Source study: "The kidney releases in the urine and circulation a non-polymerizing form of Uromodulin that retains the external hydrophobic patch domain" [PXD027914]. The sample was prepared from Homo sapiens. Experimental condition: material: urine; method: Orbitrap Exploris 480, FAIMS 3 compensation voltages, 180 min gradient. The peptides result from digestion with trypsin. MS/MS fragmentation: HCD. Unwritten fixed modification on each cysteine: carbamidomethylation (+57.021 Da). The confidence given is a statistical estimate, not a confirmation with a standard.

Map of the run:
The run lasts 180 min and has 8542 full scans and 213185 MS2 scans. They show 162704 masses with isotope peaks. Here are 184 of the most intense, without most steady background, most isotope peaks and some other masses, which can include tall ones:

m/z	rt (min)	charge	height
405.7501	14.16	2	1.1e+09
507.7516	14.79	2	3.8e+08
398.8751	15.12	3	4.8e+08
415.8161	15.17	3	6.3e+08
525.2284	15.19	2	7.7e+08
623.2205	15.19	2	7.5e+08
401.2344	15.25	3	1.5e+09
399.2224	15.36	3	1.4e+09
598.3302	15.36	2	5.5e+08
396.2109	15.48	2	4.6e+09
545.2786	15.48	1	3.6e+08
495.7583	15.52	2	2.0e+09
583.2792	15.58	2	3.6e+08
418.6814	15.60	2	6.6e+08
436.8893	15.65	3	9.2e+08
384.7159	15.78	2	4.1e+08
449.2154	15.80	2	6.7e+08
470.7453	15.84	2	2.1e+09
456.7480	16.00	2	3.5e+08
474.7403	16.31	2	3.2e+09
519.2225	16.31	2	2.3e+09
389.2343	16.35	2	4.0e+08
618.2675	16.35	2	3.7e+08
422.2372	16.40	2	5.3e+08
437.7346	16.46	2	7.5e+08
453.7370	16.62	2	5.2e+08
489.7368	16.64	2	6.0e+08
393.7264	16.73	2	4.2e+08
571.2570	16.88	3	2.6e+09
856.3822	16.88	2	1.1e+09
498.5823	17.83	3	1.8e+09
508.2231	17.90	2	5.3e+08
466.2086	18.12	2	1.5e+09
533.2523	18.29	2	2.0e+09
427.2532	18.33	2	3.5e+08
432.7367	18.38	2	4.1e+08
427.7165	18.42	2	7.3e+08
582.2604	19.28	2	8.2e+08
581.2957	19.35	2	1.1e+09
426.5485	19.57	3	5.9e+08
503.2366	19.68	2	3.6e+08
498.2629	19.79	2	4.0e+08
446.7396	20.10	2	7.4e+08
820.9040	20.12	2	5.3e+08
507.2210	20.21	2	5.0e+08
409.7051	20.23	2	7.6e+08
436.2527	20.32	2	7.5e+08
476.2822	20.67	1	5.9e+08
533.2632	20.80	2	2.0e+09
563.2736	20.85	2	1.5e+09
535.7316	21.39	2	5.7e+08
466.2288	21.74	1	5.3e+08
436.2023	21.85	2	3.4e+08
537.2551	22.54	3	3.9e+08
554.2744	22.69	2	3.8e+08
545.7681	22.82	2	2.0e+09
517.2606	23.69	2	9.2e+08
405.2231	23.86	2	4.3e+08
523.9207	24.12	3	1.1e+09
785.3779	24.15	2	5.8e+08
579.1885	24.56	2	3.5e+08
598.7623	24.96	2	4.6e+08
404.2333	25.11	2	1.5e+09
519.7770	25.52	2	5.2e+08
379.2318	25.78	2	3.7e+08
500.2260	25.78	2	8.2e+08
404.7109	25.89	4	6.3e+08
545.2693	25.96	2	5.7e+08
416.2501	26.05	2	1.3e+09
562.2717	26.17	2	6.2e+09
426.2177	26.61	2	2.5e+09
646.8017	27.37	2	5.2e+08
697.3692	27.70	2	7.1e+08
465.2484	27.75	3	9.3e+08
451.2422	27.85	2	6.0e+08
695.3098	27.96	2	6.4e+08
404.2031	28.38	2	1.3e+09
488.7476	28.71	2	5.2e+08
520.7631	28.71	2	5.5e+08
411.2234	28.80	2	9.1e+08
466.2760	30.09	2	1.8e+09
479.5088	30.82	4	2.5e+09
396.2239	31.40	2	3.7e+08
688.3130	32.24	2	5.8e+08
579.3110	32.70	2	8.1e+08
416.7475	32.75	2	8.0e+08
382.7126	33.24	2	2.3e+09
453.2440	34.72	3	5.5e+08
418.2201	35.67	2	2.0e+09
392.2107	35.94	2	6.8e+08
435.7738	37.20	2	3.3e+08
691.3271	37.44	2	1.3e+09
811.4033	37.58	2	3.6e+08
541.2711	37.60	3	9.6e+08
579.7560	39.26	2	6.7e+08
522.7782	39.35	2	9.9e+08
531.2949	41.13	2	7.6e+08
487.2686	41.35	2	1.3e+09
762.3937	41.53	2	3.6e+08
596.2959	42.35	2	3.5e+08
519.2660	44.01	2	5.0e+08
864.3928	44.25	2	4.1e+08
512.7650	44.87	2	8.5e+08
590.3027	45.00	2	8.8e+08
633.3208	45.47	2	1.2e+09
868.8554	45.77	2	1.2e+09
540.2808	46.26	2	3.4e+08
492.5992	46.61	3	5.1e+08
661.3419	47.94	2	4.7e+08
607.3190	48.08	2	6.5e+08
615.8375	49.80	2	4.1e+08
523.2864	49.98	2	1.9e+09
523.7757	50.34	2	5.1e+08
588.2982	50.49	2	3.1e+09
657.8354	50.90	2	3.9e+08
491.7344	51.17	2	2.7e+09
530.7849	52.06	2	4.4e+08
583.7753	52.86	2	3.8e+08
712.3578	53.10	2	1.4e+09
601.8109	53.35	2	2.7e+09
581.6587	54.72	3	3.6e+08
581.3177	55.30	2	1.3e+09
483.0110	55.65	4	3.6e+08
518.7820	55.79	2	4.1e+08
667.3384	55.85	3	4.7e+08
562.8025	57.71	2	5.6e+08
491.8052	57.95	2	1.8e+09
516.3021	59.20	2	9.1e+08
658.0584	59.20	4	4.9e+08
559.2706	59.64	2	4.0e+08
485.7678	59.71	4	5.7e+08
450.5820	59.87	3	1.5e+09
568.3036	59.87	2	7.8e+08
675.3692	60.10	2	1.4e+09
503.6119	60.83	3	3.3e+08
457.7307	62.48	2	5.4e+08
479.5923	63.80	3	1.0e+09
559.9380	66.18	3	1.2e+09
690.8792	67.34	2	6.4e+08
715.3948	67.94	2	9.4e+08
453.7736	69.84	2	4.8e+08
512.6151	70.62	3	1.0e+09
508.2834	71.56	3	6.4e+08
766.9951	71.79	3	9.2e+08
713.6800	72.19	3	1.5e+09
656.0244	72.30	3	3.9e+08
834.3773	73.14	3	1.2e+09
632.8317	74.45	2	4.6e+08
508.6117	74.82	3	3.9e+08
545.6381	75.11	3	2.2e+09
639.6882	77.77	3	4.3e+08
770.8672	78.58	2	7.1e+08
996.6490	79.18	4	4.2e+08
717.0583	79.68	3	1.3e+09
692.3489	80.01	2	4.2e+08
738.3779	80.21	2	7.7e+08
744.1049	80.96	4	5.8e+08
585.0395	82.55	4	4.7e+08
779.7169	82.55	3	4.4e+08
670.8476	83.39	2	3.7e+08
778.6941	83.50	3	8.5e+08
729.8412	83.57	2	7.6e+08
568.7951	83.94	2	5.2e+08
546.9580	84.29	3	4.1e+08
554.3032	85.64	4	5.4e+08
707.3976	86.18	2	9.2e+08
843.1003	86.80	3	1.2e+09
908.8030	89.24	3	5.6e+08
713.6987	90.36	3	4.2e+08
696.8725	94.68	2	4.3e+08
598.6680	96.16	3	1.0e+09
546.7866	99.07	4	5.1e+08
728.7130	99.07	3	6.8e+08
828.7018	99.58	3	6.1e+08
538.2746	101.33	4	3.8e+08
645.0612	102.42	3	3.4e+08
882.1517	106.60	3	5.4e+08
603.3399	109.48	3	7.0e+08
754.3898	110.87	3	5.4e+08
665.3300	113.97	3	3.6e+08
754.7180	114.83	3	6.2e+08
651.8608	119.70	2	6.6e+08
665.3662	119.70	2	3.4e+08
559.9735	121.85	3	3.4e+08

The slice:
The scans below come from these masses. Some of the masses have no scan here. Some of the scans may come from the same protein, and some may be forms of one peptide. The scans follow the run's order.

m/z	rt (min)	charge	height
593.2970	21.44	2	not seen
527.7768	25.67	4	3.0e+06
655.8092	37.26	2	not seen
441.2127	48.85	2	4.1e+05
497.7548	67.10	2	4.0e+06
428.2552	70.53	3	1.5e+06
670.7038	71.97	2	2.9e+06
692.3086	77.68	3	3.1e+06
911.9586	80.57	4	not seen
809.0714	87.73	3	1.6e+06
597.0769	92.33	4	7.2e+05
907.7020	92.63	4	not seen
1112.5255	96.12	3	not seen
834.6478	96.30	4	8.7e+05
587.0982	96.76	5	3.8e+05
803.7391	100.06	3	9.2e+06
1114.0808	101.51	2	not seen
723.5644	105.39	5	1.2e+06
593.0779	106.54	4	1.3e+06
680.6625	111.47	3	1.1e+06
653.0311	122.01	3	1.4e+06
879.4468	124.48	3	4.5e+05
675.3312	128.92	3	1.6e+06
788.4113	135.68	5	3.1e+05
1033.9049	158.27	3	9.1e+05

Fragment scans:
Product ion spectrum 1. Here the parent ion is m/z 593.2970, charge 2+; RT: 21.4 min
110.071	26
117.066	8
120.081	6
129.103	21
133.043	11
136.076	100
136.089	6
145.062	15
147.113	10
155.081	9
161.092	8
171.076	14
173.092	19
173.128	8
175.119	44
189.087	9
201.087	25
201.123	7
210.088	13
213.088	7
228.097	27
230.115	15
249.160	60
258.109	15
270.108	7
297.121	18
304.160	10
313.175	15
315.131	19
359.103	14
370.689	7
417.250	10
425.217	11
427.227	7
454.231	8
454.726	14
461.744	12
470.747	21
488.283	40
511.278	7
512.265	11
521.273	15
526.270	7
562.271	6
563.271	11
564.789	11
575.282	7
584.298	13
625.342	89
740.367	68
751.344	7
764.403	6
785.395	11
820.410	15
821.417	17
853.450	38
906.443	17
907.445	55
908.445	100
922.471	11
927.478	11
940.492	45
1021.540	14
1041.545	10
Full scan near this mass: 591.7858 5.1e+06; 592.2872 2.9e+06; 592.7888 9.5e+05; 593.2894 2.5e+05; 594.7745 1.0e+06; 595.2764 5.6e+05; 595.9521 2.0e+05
Match: GSTSLDHALER
Confidence: very strong, 99%
Protein: Cadherin-16 (CDH16, O75309)
Labelled peaks: 175.119 y1, 304.160 y2, 417.250 y3, 488.283 y4, 625.342 y5, 313.175 y5²⁺, 740.367 y6, 370.689 y6²⁺, 853.450 y7, 427.227 y7²⁺, 940.492 y8, 470.747 y8²⁺, 1041.545 y9, 521.273 y9²⁺, 564.789 y10²⁺, 145.062 b2, 922.471 y8-H2O, 461.744 y8-H2O²⁺, 512.265 y9-H2O²⁺, 228.097 b3-H2O, 315.131 b4-H2O, 751.344 b8-H2O, 117.066 a2, 584.298 precursor-H2O²⁺, 161.092 int ST-CO, 171.076 int ST-H2O, 173.128 int SL-CO, 189.087 int ST, 201.123 int SL, 110.071 imm H

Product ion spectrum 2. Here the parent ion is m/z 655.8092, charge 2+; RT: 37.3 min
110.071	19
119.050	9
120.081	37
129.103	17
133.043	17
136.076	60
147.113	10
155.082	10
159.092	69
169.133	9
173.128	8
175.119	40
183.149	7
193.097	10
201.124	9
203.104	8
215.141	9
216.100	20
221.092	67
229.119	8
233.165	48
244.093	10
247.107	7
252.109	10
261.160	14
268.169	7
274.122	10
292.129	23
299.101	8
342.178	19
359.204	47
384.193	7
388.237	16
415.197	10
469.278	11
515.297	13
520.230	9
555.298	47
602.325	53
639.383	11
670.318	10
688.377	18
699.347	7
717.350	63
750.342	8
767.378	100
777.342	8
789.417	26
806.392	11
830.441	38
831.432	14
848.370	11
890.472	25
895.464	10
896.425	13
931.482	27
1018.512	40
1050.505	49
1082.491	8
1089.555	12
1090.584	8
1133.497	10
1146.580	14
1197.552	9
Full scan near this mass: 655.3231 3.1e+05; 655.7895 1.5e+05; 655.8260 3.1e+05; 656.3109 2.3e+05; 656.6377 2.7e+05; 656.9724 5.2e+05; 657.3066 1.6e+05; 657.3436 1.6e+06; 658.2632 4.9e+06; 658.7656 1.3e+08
Match: LDWEPDSGHVR
Confidence: very strong, 99%
Protein: Cadherin-16 (CDH16, O75309)
Labelled peaks: 175.119 y1, 555.298 y5, 670.318 y6, 767.378 y7, 384.193 y7²⁺, 896.425 y8, 1082.491 y9, 1197.552 y10, 229.119 b2, 415.197 b3, 750.342 y7-NH3, 201.124 a2, 110.071 imm H, 159.092 imm W

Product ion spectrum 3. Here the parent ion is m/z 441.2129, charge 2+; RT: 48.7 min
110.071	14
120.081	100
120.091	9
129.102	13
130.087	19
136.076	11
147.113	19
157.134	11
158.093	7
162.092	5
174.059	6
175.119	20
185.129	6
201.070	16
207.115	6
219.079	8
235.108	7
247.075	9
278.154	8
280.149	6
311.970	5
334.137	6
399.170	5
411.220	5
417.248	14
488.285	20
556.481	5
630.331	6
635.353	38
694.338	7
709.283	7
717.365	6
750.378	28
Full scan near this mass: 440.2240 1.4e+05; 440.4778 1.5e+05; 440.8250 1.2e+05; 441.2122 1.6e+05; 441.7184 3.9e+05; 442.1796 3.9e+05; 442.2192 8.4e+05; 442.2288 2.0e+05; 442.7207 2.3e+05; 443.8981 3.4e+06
Match: MDFAIER
Confidence: very strong, 99%
Protein: Cadherin-16 (CDH16, O75309)
Labelled peaks: 175.119 y1, 417.248 y3, 488.285 y4, 635.353 y5, 750.378 y6, 247.075 b2, 158.093 y1-NH3, 219.079 a2, 157.134 int AI-CO, 185.129 int AI, 120.081 imm F

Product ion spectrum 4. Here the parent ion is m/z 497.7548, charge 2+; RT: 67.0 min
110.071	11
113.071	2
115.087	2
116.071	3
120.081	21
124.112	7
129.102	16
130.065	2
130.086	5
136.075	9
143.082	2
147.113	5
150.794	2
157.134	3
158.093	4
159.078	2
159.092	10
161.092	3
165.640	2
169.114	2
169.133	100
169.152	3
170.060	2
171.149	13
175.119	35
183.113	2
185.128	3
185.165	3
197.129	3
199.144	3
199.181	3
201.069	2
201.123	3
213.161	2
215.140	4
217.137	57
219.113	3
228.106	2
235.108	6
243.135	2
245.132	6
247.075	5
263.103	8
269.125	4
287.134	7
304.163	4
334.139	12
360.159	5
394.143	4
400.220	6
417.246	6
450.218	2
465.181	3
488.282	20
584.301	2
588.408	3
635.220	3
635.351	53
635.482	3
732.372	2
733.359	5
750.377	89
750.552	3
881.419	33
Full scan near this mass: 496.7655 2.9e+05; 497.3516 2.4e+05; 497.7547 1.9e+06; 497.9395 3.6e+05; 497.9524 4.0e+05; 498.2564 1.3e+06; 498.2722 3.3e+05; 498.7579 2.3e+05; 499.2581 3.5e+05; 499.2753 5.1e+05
Relative to scan 3, this peptide measures about 113.08 Da heavier. Recurring here: scan 3's y1, y3, y4, y5 and y6. Moved by the same mass: that scan's b2 to 360.159 (b3 here).
Match: LMDFAIER
Confidence: very strong, 99%
Protein: Cadherin-16 (CDH16, O75309)
Labelled peaks: 175.119 y1, 304.163 y2, 417.246 y3, 488.282 y4, 635.351 y5, 750.377 y6, 881.419 y7, 245.132 b2, 360.159 b3, 158.093 y1-NH3, 287.134 y2-NH3, 400.220 y3-NH3, 732.372 y6-H2O, 217.137 a2, 157.134 int AI-CO, 185.128 int AI, 215.140 int IE-CO, 219.113 int FA, 235.108 int DF-CO, 243.135 int IE, 247.075 int MD, 263.103 int DF, 334.139 int DFA, 394.143 int MDF, 465.181 int MDFA, 120.081 imm F

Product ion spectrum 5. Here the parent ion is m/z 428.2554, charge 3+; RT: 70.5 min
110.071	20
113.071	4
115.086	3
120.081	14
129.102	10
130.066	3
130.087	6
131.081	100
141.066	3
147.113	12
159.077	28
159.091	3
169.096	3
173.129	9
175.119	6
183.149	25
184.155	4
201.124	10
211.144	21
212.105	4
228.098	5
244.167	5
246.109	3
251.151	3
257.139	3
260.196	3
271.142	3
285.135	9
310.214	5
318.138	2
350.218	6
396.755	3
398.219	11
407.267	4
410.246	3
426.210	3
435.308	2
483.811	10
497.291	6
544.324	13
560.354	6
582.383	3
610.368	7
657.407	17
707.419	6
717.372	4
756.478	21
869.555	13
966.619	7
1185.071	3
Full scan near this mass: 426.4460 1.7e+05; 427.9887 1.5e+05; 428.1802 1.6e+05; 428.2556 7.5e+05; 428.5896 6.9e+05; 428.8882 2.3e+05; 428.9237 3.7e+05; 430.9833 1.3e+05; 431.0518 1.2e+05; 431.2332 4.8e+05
Match: SASAPLVIHFLK
Confidence: very strong, 99%
Protein: Cadherin-16 (CDH16, O75309)
Labelled peaks: 147.113 y1, 260.196 y2, 407.267 y3, 544.324 y4, 657.407 y5, 756.478 y6, 869.555 y7, 966.619 y8, 483.811 y8²⁺, 159.077 b2, 246.109 b3, 129.102 y1-H2O, 130.087 y1-NH3, 141.066 b2-H2O, 228.098 b3-H2O, 131.081 a2, 169.096 int AP, 183.149 int PL-CO, 211.144 int PL, 251.151 int IH, 257.139 int HF-CO, 285.135 int HF, 310.214 int PLV, 350.218 int VIH, 398.219 int IHF, 497.291 int VIHF, 560.354 int PLVIH, 110.071 imm H, 120.081 imm F

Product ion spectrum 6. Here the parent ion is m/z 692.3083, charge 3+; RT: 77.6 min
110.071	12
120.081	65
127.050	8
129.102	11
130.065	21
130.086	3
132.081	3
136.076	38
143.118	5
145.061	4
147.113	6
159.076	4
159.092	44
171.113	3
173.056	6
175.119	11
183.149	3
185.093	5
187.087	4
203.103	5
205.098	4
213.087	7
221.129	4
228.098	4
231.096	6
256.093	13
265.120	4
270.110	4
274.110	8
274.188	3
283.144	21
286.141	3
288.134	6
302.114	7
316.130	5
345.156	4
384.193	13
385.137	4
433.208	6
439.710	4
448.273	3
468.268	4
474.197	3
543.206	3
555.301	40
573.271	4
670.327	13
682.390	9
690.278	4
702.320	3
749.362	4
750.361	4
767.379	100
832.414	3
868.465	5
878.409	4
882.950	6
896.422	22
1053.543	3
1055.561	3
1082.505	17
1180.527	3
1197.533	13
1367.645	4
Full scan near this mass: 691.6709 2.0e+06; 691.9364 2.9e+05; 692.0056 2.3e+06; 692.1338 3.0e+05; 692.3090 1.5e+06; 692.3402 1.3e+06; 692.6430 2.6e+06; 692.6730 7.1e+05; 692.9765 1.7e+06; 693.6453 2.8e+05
Against scan 2, the neutral mass is about 764.30 Da heavier. Recurring here: scan 2's y1, y5, y6, y7, y7²⁺, y8, y9 and y10.
Match: GDTEGTFGLDWEPDSGHVR
Confidence: very strong, 99%
Protein: Cadherin-16 (CDH16, O75309)
Labelled peaks: 175.119 y1, 274.188 y2, 468.268 y4, 555.301 y5, 670.327 y6, 767.379 y7, 384.193 y7²⁺, 896.422 y8, 1082.505 y9, 1197.533 y10, 1367.645 y12, 173.056 b2, 749.362 y7-H2O, 750.361 y7-NH3, 878.409 y8-H2O, 439.710 y8-H2O²⁺, 256.093 b3-H2O, 385.137 b4-H2O, 543.206 b6-H2O, 690.278 b7-H2O, 145.061 a2, 143.118 int GL-CO, 159.076 int GT, 171.113 int GL, 185.093 int PD-CO, 203.103 int TE-CO, 205.098 int FG, 213.087 int PD, 231.096 int TE, 286.141 int GLD, 288.134 int WE-CO, 302.114 int DW, 316.130 int WE, 433.208 int FGLD, 110.071 imm H, 120.081 imm F, 159.092 imm W

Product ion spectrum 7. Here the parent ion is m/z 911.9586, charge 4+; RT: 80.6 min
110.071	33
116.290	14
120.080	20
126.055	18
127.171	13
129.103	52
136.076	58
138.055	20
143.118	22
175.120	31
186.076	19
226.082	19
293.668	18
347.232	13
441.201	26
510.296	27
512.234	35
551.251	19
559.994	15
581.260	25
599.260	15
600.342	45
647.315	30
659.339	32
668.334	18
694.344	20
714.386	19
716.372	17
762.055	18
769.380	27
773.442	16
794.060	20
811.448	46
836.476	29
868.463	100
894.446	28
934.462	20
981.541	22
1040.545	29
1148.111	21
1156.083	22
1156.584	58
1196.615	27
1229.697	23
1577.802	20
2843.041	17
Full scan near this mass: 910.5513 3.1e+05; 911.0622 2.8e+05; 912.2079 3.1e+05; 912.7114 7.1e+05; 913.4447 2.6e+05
Match: QDHGLIVSGPSKDPDLASGHGPYSFTLGPNPTVQR
Confidence: strong, 90%
Protein: Cadherin-16 (CDH16, O75309)
Labelled peaks: 175.120 y1, 600.342 y5, 714.386 y6, 811.448 y7, 868.463 y8, 981.541 y9, 1156.083 y22²⁺, 551.251 b5, 716.372 b14²⁺, 226.082 b2-H2O, 647.315 b6-NH3, 441.201 int DPDL, 110.071 imm H, 120.080 imm F, 136.076 imm Y, 1156.584 y22²⁺ isotope

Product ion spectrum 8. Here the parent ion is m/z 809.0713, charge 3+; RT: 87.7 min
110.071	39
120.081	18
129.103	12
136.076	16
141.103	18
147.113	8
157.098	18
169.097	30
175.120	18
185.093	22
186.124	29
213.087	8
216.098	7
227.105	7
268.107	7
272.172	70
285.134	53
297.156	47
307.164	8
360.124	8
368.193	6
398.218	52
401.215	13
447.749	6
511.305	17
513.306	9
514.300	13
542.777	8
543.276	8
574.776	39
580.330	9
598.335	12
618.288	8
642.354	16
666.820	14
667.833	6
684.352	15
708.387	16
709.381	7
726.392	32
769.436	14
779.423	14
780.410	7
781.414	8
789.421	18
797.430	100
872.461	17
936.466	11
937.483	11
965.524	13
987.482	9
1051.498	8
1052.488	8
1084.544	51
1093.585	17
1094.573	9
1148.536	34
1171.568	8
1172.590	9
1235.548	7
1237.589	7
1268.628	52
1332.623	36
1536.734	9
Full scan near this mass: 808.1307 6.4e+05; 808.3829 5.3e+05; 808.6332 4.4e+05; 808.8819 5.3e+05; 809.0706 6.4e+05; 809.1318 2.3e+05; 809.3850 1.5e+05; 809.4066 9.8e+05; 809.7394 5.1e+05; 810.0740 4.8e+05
Match: FHILSQAPAQPSPDM(ox)FQLEPR
Confidence: very strong, 99%
Protein: Cadherin-16 (CDH16, O75309)
Labelled peaks: 175.120 y1, 272.172 y2, 401.215 y3, 514.300 y4, 642.354 y5, 789.421 y6, 936.466 y7, 1051.498 y8, 1148.536 y9, 574.776 y9²⁺, 618.288 y10²⁺, 1332.623 y11, 666.820 y11²⁺, 285.134 b2, 398.218 b3, 511.305 b4, 598.335 b5, 726.392 b6, 797.430 b7, 447.749 b8²⁺, 965.524 b9, 1093.585 b10, 872.461 y7-CH4SO, 1084.544 y9-CH4SO, 542.777 y9-CH4SO²⁺, 1171.568 y10-CH4SO, 1268.628 y11-CH4SO, 580.330 b5-H2O, 708.387 b6-H2O, 779.423 b7-H2O, 780.410 b7-NH3, 769.436 a7, 141.103 int AP-CO, 157.098 int PS-CO, 169.097 int AP, 185.093 int PS, 213.087 int PD, 216.098 int SQ, 227.105 int EP, 297.156 int QAP, 360.124 int PDM(ox), 368.193 int QAPA, 110.071 imm H, 120.081 imm F, 543.276 y9-CH4SO²⁺ isotope

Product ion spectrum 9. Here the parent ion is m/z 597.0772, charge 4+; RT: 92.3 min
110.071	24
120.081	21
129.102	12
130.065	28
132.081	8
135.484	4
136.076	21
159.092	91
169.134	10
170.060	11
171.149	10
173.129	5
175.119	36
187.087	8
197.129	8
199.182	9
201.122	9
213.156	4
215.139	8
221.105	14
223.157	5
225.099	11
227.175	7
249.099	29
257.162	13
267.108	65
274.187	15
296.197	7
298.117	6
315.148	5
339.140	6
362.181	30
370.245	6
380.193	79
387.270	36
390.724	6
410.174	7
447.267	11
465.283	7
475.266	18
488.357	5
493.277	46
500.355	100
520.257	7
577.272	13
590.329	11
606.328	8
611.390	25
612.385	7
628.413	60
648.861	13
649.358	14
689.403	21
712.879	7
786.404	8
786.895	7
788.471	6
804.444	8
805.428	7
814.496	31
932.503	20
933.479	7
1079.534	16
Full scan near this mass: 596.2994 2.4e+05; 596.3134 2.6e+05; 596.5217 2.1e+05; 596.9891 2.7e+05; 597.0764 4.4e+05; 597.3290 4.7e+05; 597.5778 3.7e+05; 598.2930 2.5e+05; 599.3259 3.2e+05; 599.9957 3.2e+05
Match: EHIIPVVVSHNAQM(ox)WQLLVR
Confidence: very strong, 99%
Protein: Cadherin-16 (CDH16, O75309)
Labelled peaks: 175.119 y1, 274.187 y2, 387.270 y3, 500.355 y4, 628.413 y5, 814.496 y6, 267.108 b2, 380.193 b3, 493.277 b4, 590.329 b5, 689.403 b6, 788.471 b7, 648.861 b12²⁺, 712.879 b13²⁺, 786.404 b14²⁺, 257.162 y2-NH3, 370.245 y3-NH3, 611.390 y5-NH3, 249.099 b2-H2O, 362.181 b3-H2O, 475.266 b4-H2O, 465.283 a4, 169.134 int PV-CO, 197.129 int PV, 199.182 int II-CO, 225.099 int SH, 227.175 int II, 296.197 int PVV, 315.148 int WQ, 339.140 int SHN, 110.071 imm H, 159.092 imm W, 649.358 b12²⁺ isotope

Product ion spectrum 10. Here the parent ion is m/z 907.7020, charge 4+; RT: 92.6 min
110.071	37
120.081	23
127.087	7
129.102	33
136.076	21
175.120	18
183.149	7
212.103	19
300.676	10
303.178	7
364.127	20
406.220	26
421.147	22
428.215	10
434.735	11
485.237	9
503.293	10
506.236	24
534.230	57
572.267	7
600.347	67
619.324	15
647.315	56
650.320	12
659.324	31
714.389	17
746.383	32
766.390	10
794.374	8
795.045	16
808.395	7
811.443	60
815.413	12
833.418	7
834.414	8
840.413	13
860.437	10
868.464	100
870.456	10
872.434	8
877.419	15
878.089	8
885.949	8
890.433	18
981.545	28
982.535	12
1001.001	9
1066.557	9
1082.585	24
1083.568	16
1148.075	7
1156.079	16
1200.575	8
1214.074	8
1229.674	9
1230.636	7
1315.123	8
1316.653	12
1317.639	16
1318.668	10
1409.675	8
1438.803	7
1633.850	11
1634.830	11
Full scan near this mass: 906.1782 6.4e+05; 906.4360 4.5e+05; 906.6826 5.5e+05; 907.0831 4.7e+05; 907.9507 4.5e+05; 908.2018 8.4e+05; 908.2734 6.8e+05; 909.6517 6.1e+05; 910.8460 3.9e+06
Relative to scan 7, this peptide measures about 17.03 Da lighter. Shared peaks include scan 7's y1, y5, y6, y7, y8, y9 and y22²⁺. Shifted by that mass: scan 7's b5 to 534.230.
Match: (pyro)-QDHGLIVSGPSKDPDLASGHGPYSFTLGPNPTVQR
Confidence: very strong, 99%
Protein: Cadherin-16 (CDH16, O75309)
Labelled peaks: 175.120 y1, 303.178 y2, 503.293 y4, 600.347 y5, 300.676 y5²⁺, 714.389 y6, 811.443 y7, 406.220 y7²⁺, 868.464 y8, 434.735 y8²⁺, 981.545 y9, 1082.585 y10, 1229.674 y11, 1633.850 y15, 885.949 y16²⁺, 1156.079 y22²⁺, 364.127 b3, 421.147 b4, 534.230 b5, 647.315 b6, 746.383 b7, 833.418 b8, 890.433 b9, 1317.639 b13, 659.324 b13²⁺, 815.413 b8-H2O, 872.434 b9-H2O, 485.237 b10-H2O²⁺, 650.320 b13-H2O²⁺, 1315.123 b26-H2O²⁺, 506.236 a5, 619.324 a6, 212.103 int PN, 428.215 int PSKD, 110.071 imm H, 120.081 imm F, 136.076 imm Y

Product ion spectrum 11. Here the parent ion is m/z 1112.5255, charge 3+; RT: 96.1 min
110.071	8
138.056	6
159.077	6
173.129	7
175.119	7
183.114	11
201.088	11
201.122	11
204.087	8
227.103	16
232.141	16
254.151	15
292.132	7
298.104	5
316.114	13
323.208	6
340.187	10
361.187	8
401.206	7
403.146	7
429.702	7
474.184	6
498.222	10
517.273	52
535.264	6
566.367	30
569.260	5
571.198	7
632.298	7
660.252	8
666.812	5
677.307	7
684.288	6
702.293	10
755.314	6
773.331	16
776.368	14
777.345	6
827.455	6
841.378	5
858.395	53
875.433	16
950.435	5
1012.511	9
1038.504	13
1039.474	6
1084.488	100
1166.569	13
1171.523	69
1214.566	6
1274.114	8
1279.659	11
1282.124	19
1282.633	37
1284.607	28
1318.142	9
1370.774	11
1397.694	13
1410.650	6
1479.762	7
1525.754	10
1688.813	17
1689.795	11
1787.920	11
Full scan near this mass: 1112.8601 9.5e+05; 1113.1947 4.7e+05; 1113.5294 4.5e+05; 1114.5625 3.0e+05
Match: LSAEDADAPGSPNSHVVYQLLSPEPEDGVEGR
Confidence: very strong, 99%
Protein: Cadherin-16 (CDH16, O75309)
Labelled peaks: 175.119 y1, 232.141 y2, 361.187 y3, 517.273 y5, 632.298 y6, 858.395 y8, 429.702 y8²⁺, 1084.488 y10, 1171.523 y11, 1284.607 y12, 1397.694 y13, 1525.754 y14, 1688.813 y15, 1012.511 y18²⁺, 1282.124 y24²⁺, 201.122 b2, 401.206 b4, 702.293 b7, 773.331 b8, 841.378 y8-NH3, 183.114 b2-H2O, 254.151 b3-H2O, 498.222 b5-H2O, 569.260 b6-H2O, 684.288 b7-H2O, 755.314 b8-H2O, 1166.569 b23-NH3²⁺, 173.129 a2, 159.077 int SA, 201.088 int AE, 227.103 int PE, 292.132 int YQ, 298.104 int AED-H2O, 316.114 int AED, 403.146 int SAED, 535.264 int PNSHV, 110.071 imm H, 1282.633 y24²⁺ isotope

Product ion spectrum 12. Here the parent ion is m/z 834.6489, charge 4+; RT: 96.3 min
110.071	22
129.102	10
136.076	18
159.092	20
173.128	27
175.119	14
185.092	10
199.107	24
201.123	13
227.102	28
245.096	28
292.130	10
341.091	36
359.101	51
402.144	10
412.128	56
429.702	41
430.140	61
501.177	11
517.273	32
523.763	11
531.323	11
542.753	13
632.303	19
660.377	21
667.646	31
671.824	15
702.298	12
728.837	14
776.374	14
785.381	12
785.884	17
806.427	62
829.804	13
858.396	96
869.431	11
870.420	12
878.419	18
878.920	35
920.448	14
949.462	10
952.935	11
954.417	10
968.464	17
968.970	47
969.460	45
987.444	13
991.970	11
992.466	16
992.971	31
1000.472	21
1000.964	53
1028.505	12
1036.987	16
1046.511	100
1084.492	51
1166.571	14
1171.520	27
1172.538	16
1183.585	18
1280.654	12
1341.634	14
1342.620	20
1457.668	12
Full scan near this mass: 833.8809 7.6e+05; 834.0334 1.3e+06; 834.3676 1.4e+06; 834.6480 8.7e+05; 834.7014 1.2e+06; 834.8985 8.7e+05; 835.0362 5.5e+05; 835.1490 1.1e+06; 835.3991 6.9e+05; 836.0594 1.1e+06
Same neutral mass as scan 11, in a different charge state and at about the same time. The peaks in common include that scan's b7, y1, y5, y6, y8, y8²⁺, y10 and y11.
Match: LSAEDADAPGSPNSHVVYQLLSPEPEDGVEGR
Confidence: strong, 90%
Protein: Cadherin-16 (CDH16, O75309)
Labelled peaks: 175.119 y1, 517.273 y5, 632.303 y6, 858.396 y8, 429.702 y8²⁺, 987.444 y9, 1084.492 y10, 542.753 y10²⁺, 1171.520 y11, 201.123 b2, 702.298 b7, 1166.571 b23-NH3²⁺, 173.128 a2, 110.071 imm H, 136.076 imm Y

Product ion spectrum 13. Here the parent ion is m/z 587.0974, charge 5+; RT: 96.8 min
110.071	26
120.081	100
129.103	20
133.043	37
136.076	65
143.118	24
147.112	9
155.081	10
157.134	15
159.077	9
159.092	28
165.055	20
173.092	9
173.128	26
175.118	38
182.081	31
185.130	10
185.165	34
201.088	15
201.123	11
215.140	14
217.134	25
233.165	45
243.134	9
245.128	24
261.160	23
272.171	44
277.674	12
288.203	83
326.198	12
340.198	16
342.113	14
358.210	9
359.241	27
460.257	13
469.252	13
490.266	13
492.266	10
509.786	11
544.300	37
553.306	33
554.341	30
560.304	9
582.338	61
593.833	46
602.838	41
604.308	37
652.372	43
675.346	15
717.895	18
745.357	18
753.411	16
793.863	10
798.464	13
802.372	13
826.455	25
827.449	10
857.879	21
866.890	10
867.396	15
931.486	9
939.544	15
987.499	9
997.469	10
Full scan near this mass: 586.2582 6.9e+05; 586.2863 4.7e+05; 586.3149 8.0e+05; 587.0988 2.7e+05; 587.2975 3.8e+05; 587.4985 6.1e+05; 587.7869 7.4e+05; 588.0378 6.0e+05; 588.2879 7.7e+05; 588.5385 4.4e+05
Match: GTRPGIPFLFLEASDRDEPGTANSDLR
Confidence: very strong, 99%
Protein: Cadherin-16 (CDH16, O75309)
Labelled peaks: 175.118 y1, 288.203 y2, 490.266 y4, 604.308 y5, 675.346 y6, 802.372 y15²⁺, 866.890 y16²⁺, 159.077 b2, 469.252 b5, 582.338 b6, 340.198 b7²⁺, 826.455 b8, 939.544 b9, 793.863 y15-NH3²⁺, 857.879 y16-H2O²⁺, 554.341 a6, 798.464 a8, 120.081 imm F, 867.396 y16²⁺ isotope

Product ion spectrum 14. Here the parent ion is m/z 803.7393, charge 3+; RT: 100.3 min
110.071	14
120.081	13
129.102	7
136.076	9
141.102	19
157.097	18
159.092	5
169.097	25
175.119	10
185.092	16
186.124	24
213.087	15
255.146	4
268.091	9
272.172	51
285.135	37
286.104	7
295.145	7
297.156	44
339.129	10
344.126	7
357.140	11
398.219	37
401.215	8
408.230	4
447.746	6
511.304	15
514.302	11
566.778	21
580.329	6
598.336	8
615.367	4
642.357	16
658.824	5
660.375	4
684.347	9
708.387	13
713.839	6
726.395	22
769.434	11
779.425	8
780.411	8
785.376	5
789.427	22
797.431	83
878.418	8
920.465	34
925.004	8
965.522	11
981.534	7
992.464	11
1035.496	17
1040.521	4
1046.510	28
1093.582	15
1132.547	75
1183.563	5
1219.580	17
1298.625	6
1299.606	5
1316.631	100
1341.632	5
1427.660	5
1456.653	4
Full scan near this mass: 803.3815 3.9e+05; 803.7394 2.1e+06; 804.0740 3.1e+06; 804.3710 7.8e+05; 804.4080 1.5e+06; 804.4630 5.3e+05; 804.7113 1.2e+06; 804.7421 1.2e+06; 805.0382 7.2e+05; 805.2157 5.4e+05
Relative to scan 8, this peptide measures about 16.00 Da lighter. Recurring here: scan 8's b9, b10, y1, y2, y3, y4, y5 and y6. Moved by the same mass, divided by the ion's charge: scan 8's y7 to 920.465, y8 to 1035.496, y9 to 1132.547, y9²⁺ to 566.778, y11 to 1316.631.
Match: FHILSQAPAQPSPDMFQLEPR
Confidence: very strong, 99%
Protein: Cadherin-16 (CDH16, O75309)
Labelled peaks: 175.119 y1, 272.172 y2, 401.215 y3, 514.302 y4, 642.357 y5, 789.427 y6, 920.465 y7, 1035.496 y8, 1132.547 y9, 566.778 y9²⁺, 1219.580 y10, 1316.631 y11, 658.824 y11²⁺, 285.135 b2, 398.219 b3, 511.304 b4, 598.336 b5, 726.395 b6, 797.431 b7, 447.746 b8²⁺, 965.522 b9, 1093.582 b10, 255.146 y2-NH3, 1298.625 y11-H2O, 1299.606 y11-NH3, 1427.660 y12-NH3, 713.839 y12-H2O²⁺, 580.329 b5-H2O, 708.387 b6-H2O, 779.425 b7-H2O, 780.411 b7-NH3, 769.434 a7, 141.102 int AP-CO, 157.097 int PS-CO, 169.097 int AP, 185.092 int PS, 213.087 int PD, 297.156 int QAP, 344.126 int PDM, 110.071 imm H, 120.081 imm F

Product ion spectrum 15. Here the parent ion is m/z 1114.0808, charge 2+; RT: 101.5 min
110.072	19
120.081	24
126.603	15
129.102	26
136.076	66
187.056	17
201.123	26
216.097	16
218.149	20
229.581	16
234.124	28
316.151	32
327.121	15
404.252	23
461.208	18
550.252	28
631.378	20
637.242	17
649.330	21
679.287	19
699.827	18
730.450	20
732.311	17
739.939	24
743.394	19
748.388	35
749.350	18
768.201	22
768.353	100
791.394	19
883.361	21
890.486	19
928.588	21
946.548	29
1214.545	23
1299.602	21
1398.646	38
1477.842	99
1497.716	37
Match: N(deam)LSYEAAPSHEVVVVVQSVAK
Confidence: strong, 85%
Protein: Cadherin-16 (CDH16, O75309)
Labelled peaks: 218.149 y2, 404.252 y4, 631.378 y6, 730.450 y7, 928.588 y9, 1477.842 y14, 316.151 b3, 679.287 b6, 1299.602 b12, 1398.646 b13, 699.827 b13²⁺, 1497.716 b14, 749.350 b14²⁺, 129.102 y1-H2O, 461.208 b4-H2O, 732.311 b7-H2O, 201.123 a2, 216.097 int QS, 649.330 int PSHEVV, 110.072 imm H, 136.076 imm Y

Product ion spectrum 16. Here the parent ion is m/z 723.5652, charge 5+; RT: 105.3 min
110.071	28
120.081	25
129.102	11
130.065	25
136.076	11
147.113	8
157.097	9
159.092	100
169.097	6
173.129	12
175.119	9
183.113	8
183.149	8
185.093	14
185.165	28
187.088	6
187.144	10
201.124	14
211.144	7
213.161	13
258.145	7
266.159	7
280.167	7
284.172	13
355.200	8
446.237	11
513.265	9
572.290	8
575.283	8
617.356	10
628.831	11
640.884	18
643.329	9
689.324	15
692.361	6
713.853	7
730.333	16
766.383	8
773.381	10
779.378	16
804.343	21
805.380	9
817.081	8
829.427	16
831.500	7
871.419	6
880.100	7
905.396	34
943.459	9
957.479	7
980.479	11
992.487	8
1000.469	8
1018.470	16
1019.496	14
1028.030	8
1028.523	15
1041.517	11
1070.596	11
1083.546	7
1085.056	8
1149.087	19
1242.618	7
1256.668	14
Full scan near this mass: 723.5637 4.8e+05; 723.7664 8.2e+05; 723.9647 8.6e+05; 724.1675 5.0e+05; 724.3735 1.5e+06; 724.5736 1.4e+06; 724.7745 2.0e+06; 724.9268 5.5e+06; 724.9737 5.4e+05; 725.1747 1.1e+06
Match: VTLPCHHQLGLPEKDTLDIEWLLTDNEGNQK
Confidence: strong, 90%
Protein: CXADR-like membrane protein (CLMP, Q9H6B4)
Labelled peaks: 147.113 y1, 446.237 y4, 575.283 y5, 689.324 y6, 804.343 y7, 905.396 y8, 1018.470 y9, 201.124 b2, 572.290 b10²⁺, 1256.668 b11, 628.831 b11²⁺, 1028.030 b18²⁺, 1149.087 b20²⁺, 766.383 b20³⁺, 129.102 y1-H2O, 258.145 y2-NH3, 1000.469 y9-H2O, 183.113 b2-H2O, 1019.496 b18-NH3²⁺, 173.129 a2, 183.149 int LP-CO, 211.144 int LP, 355.200 int PEK, 110.071 imm H, 159.092 imm W, 1028.523 b18²⁺ isotope

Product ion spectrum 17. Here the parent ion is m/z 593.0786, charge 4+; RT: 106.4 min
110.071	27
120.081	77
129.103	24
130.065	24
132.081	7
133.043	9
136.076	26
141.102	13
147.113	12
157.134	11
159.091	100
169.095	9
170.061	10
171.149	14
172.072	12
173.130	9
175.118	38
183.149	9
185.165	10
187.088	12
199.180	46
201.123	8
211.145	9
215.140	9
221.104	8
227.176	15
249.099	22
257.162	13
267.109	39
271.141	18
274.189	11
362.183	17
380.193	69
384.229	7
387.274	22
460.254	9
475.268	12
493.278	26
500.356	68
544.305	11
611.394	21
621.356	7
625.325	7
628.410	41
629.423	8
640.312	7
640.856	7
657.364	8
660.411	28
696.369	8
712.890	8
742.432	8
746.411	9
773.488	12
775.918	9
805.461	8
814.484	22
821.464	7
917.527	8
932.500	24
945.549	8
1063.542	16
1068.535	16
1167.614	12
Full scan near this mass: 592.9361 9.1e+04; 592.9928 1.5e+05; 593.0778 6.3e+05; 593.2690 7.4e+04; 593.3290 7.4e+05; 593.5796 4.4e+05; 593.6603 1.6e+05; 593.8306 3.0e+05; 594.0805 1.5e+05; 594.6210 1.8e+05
Relative to scan 9, the neutral mass is about 15.99 Da lighter. Recurring here: that scan's b4, b13²⁺, y1, y2, y3, y4, y5 and y6.
Match: EHIIPVVVSHNAQMWQLLVR
Confidence: very strong, 99%
Protein: Cadherin-16 (CDH16, O75309)
Labelled peaks: 175.118 y1, 274.189 y2, 387.274 y3, 500.356 y4, 628.410 y5, 814.484 y6, 945.549 y7, 267.109 b2, 380.193 b3, 493.278 b4, 712.890 b13²⁺, 257.162 y2-NH3, 611.394 y5-NH3, 249.099 b2-H2O, 362.183 b3-H2O, 475.268 b4-H2O, 183.149 int IP-CO, 199.180 int II-CO, 211.145 int IP, 227.176 int II, 110.071 imm H, 159.091 imm W

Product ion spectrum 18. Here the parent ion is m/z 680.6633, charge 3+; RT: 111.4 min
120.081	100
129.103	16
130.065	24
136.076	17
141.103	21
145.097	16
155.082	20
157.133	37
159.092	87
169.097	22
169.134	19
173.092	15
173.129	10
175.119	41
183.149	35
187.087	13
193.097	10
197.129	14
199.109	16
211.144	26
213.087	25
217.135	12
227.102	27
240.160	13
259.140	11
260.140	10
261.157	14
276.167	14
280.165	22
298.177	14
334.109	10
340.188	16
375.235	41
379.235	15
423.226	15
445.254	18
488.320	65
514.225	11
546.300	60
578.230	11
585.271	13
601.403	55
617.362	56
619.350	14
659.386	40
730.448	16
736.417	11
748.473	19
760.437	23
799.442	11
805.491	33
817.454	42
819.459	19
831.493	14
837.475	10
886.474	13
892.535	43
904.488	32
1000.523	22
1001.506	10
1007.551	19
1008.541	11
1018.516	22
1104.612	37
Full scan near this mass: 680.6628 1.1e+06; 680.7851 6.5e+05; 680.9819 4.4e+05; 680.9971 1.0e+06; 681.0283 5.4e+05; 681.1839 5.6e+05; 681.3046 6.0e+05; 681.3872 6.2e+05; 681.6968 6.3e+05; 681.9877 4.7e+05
Match: ATEGPFAM(ox)DPDSGFLLVTR
Confidence: very strong, 99%
Protein: Cadherin-16 (CDH16, O75309)
Labelled peaks: 175.119 y1, 276.167 y2, 375.235 y3, 488.320 y4, 601.403 y5, 748.473 y6, 805.491 y7, 1007.551 y9, 1104.612 y10, 173.092 b2, 259.140 y2-NH3, 155.082 b2-H2O, 585.271 b6-H2O, 145.097 a2, 334.109 int AM(ox)D, 578.230 int PFAM(ox)D, 120.081 imm F

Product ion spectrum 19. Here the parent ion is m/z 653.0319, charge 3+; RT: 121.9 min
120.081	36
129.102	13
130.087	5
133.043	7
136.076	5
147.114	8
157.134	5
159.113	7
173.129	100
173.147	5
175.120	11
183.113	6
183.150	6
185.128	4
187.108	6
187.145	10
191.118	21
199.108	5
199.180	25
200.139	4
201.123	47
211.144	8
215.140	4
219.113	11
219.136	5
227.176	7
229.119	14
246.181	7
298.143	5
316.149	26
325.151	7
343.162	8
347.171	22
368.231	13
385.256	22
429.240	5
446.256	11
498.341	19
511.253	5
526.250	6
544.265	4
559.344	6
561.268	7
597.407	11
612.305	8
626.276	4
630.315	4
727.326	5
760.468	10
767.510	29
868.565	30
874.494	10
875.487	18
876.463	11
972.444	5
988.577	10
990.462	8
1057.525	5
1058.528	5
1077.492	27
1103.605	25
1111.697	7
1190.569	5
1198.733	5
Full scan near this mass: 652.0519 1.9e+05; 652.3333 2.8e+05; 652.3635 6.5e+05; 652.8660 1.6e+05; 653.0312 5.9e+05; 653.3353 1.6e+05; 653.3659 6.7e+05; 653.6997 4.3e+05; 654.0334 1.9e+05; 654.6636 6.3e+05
Match: AFQVDPTSGSVTLGVLPLR
Confidence: very strong, 99%
Protein: Cadherin-16 (CDH16, O75309)
Labelled peaks: 175.120 y1, 385.256 y3, 498.341 y4, 597.407 y5, 767.510 y7, 868.565 y8, 1111.697 y11, 219.113 b2, 347.171 b3, 561.268 b5, 990.462 b10, 1190.569 b12, 368.231 y3-NH3, 972.444 b10-H2O, 191.118 a2, 343.162 int QVD, 120.081 imm F
Further peaks fit a co-eluting peptide: SLDLDSIIAEVK (2+), giving 147.114 y1, 201.123 b2, 246.181 y2, 316.149 b3, 544.265 b5, 559.344 y5, 874.494 y8

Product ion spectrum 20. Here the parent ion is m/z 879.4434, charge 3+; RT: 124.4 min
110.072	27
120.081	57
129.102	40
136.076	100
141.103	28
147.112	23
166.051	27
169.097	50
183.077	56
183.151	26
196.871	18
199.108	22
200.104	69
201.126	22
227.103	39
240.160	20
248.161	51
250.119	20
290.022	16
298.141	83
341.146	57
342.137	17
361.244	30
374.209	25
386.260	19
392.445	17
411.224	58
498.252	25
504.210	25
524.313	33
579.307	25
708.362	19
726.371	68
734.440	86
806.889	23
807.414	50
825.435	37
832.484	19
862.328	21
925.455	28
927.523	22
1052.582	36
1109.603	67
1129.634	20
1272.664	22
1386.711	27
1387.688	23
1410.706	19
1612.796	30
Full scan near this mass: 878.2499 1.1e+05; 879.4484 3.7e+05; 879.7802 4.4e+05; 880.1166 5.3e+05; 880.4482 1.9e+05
Match: AQPAELSVEVPENYGGNFPLYLTK
Confidence: very strong, 99%
Protein: Cadherin-16 (CDH16, O75309)
Labelled peaks: 147.112 y1, 248.161 y2, 361.244 y3, 524.313 y4, 734.440 y6, 1052.582 y9, 1109.603 y10, 1272.664 y11, 1386.711 y12, 1612.796 y14, 200.104 b2, 925.455 b9, 129.102 y1-H2O, 183.077 b2-NH3, 141.103 int PA-CO, 169.097 int PA, 199.108 int PE-CO, 201.126 int LS, 227.103 int PE, 298.141 int PAE, 341.146 int PEN, 374.209 int PLY, 411.224 int PAEL, 504.210 int PENY, 120.081 imm F, 136.076 imm Y

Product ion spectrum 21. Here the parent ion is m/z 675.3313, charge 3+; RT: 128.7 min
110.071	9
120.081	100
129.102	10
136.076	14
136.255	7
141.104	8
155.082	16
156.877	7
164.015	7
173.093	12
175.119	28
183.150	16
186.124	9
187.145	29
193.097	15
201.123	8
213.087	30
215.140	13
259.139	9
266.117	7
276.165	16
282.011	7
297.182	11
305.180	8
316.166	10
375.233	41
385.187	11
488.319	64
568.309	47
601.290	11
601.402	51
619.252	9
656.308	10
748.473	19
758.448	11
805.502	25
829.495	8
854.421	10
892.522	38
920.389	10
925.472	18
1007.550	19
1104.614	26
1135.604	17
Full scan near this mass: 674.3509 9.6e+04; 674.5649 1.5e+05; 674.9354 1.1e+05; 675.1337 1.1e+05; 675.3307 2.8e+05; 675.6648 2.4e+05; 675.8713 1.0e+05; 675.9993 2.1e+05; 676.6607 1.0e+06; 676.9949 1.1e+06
Compared with scan 18, the neutral mass is about 16.00 Da lighter. The peaks in common include scan 18's y2, y3, y4, y5, y6, y7, y9 and y10.
Match: ATEGPFAMDPDSGFLLVTR
Confidence: very strong, 99%
Protein: Cadherin-16 (CDH16, O75309)
Labelled peaks: 175.119 y1, 276.165 y2, 375.233 y3, 488.319 y4, 601.402 y5, 748.473 y6, 805.502 y7, 892.522 y8, 1007.550 y9, 1104.614 y10, 173.093 b2, 920.389 b9, 259.139 y2-NH3, 155.082 b2-H2O, 656.308 b7-H2O, 201.123 int VT, 213.087 int DP, 316.166 int PFA, 120.081 imm F

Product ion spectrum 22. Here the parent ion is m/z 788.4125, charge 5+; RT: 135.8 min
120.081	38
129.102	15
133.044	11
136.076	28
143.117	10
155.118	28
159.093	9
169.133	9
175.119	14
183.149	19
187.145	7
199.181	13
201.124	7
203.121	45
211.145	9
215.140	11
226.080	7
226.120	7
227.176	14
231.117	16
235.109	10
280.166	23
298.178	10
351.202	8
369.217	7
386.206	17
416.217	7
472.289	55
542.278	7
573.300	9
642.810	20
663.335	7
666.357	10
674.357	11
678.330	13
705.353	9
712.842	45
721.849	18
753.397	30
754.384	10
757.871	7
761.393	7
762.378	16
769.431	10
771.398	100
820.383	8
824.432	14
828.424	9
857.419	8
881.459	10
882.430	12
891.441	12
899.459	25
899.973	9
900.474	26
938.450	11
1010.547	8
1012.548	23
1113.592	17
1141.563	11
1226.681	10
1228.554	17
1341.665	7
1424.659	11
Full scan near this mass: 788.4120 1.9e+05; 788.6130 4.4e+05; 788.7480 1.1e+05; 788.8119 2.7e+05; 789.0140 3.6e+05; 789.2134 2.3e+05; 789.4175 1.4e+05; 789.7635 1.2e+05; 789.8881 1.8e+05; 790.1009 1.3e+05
Match: VMPPPKLDQESYEASVPISAPAGSFLLTIQPSDPISR
Confidence: strong, 90%
Protein: Cadherin-16 (CDH16, O75309)
Labelled peaks: 175.119 y1, 472.289 y4, 674.357 y6, 771.398 y7, 386.206 y7²⁺, 899.459 y8, 1012.548 y9, 1113.592 y10, 1226.681 y11, 231.117 b2, 757.871 b13²⁺, 753.397 y7-H2O, 754.384 y7-NH3, 881.459 y8-H2O, 882.430 y8-NH3, 203.121 a2, 183.149 int PI-CO, 187.145 int LT-CO, 199.181 int LL-CO, 201.124 int IS, 211.145 int PI, 215.140 int LT, 226.120 int QP, 227.176 int LL, 235.109 int SF, 280.166 int PIS-H2O, 298.178 int PIS, 369.217 int PISA, 120.081 imm F, 136.076 imm Y

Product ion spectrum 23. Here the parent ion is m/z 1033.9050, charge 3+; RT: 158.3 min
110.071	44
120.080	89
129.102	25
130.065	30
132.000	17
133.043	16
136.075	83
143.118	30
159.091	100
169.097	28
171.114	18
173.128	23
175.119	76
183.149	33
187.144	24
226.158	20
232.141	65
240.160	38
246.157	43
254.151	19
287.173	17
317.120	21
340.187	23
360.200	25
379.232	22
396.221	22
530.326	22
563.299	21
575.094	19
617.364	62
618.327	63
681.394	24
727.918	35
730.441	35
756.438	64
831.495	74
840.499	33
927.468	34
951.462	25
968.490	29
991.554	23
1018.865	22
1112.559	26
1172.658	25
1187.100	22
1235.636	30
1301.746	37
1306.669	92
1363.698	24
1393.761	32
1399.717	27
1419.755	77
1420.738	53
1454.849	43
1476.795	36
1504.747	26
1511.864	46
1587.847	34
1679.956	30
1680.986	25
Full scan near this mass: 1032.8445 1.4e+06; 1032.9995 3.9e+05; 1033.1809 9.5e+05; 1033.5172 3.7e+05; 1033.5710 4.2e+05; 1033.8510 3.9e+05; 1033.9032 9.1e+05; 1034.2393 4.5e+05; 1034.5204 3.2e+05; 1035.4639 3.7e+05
Match: none found

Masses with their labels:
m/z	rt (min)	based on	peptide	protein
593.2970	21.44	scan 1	GSTSLDHALER	CDH16
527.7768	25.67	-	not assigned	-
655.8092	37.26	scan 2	LDWEPDSGHVR	CDH16
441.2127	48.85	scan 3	MDFAIER	CDH16
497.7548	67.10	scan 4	LMDFAIER	CDH16
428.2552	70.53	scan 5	SASAPLVIHFLK	CDH16
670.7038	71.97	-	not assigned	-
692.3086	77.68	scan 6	GDTEGTFGLDWEPDSGHVR	CDH16
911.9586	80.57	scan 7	QDHGLIVSGPSKDPDLASGHGPYSFTLGPNPTVQR	CDH16
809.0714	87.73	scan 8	FHILSQAPAQPSPDM(ox)FQLEPR	CDH16
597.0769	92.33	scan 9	EHIIPVVVSHNAQM(ox)WQLLVR	CDH16
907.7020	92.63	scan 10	(pyro)-QDHGLIVSGPSKDPDLASGHGPYSFTLGPNPTVQR	CDH16
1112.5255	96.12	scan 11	LSAEDADAPGSPNSHVVYQLLSPEPEDGVEGR	CDH16
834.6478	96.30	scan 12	LSAEDADAPGSPNSHVVYQLLSPEPEDGVEGR	CDH16
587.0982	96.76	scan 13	GTRPGIPFLFLEASDRDEPGTANSDLR	CDH16
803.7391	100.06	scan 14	FHILSQAPAQPSPDMFQLEPR	CDH16
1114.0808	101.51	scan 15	N(deam)LSYEAAPSHEVVVVVQSVAK	CDH16
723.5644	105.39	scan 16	VTLPCHHQLGLPEKDTLDIEWLLTDNEGNQK	CLMP
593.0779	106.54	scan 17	EHIIPVVVSHNAQMWQLLVR	CDH16
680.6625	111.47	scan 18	ATEGPFAM(ox)DPDSGFLLVTR	CDH16
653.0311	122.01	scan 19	AFQVDPTSGSVTLGVLPLR	CDH16
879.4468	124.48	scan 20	AQPAELSVEVPENYGGNFPLYLTK	CDH16
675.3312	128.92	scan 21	ATEGPFAMDPDSGFLLVTR	CDH16
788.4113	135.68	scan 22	VMPPPKLDQESYEASVPISAPAGSFLLTIQPSDPISR	CDH16
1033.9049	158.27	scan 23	not assigned	-

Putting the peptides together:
- Scans 1, 2, 3, 4, 5, 6, 7, 8, 9, 10, 11, 12, 13, 14, 15, 17, 18, 19, 20, 21 and 22: 16 peptides of Cadherin-16 (CDH16, O75309). These scans cover residues 20-43, 64-82, 138-185, 195-205, 358-408, 485-511, 517-537, 558-594, 647-658, 680-714 and 739-758 of its 829 residues.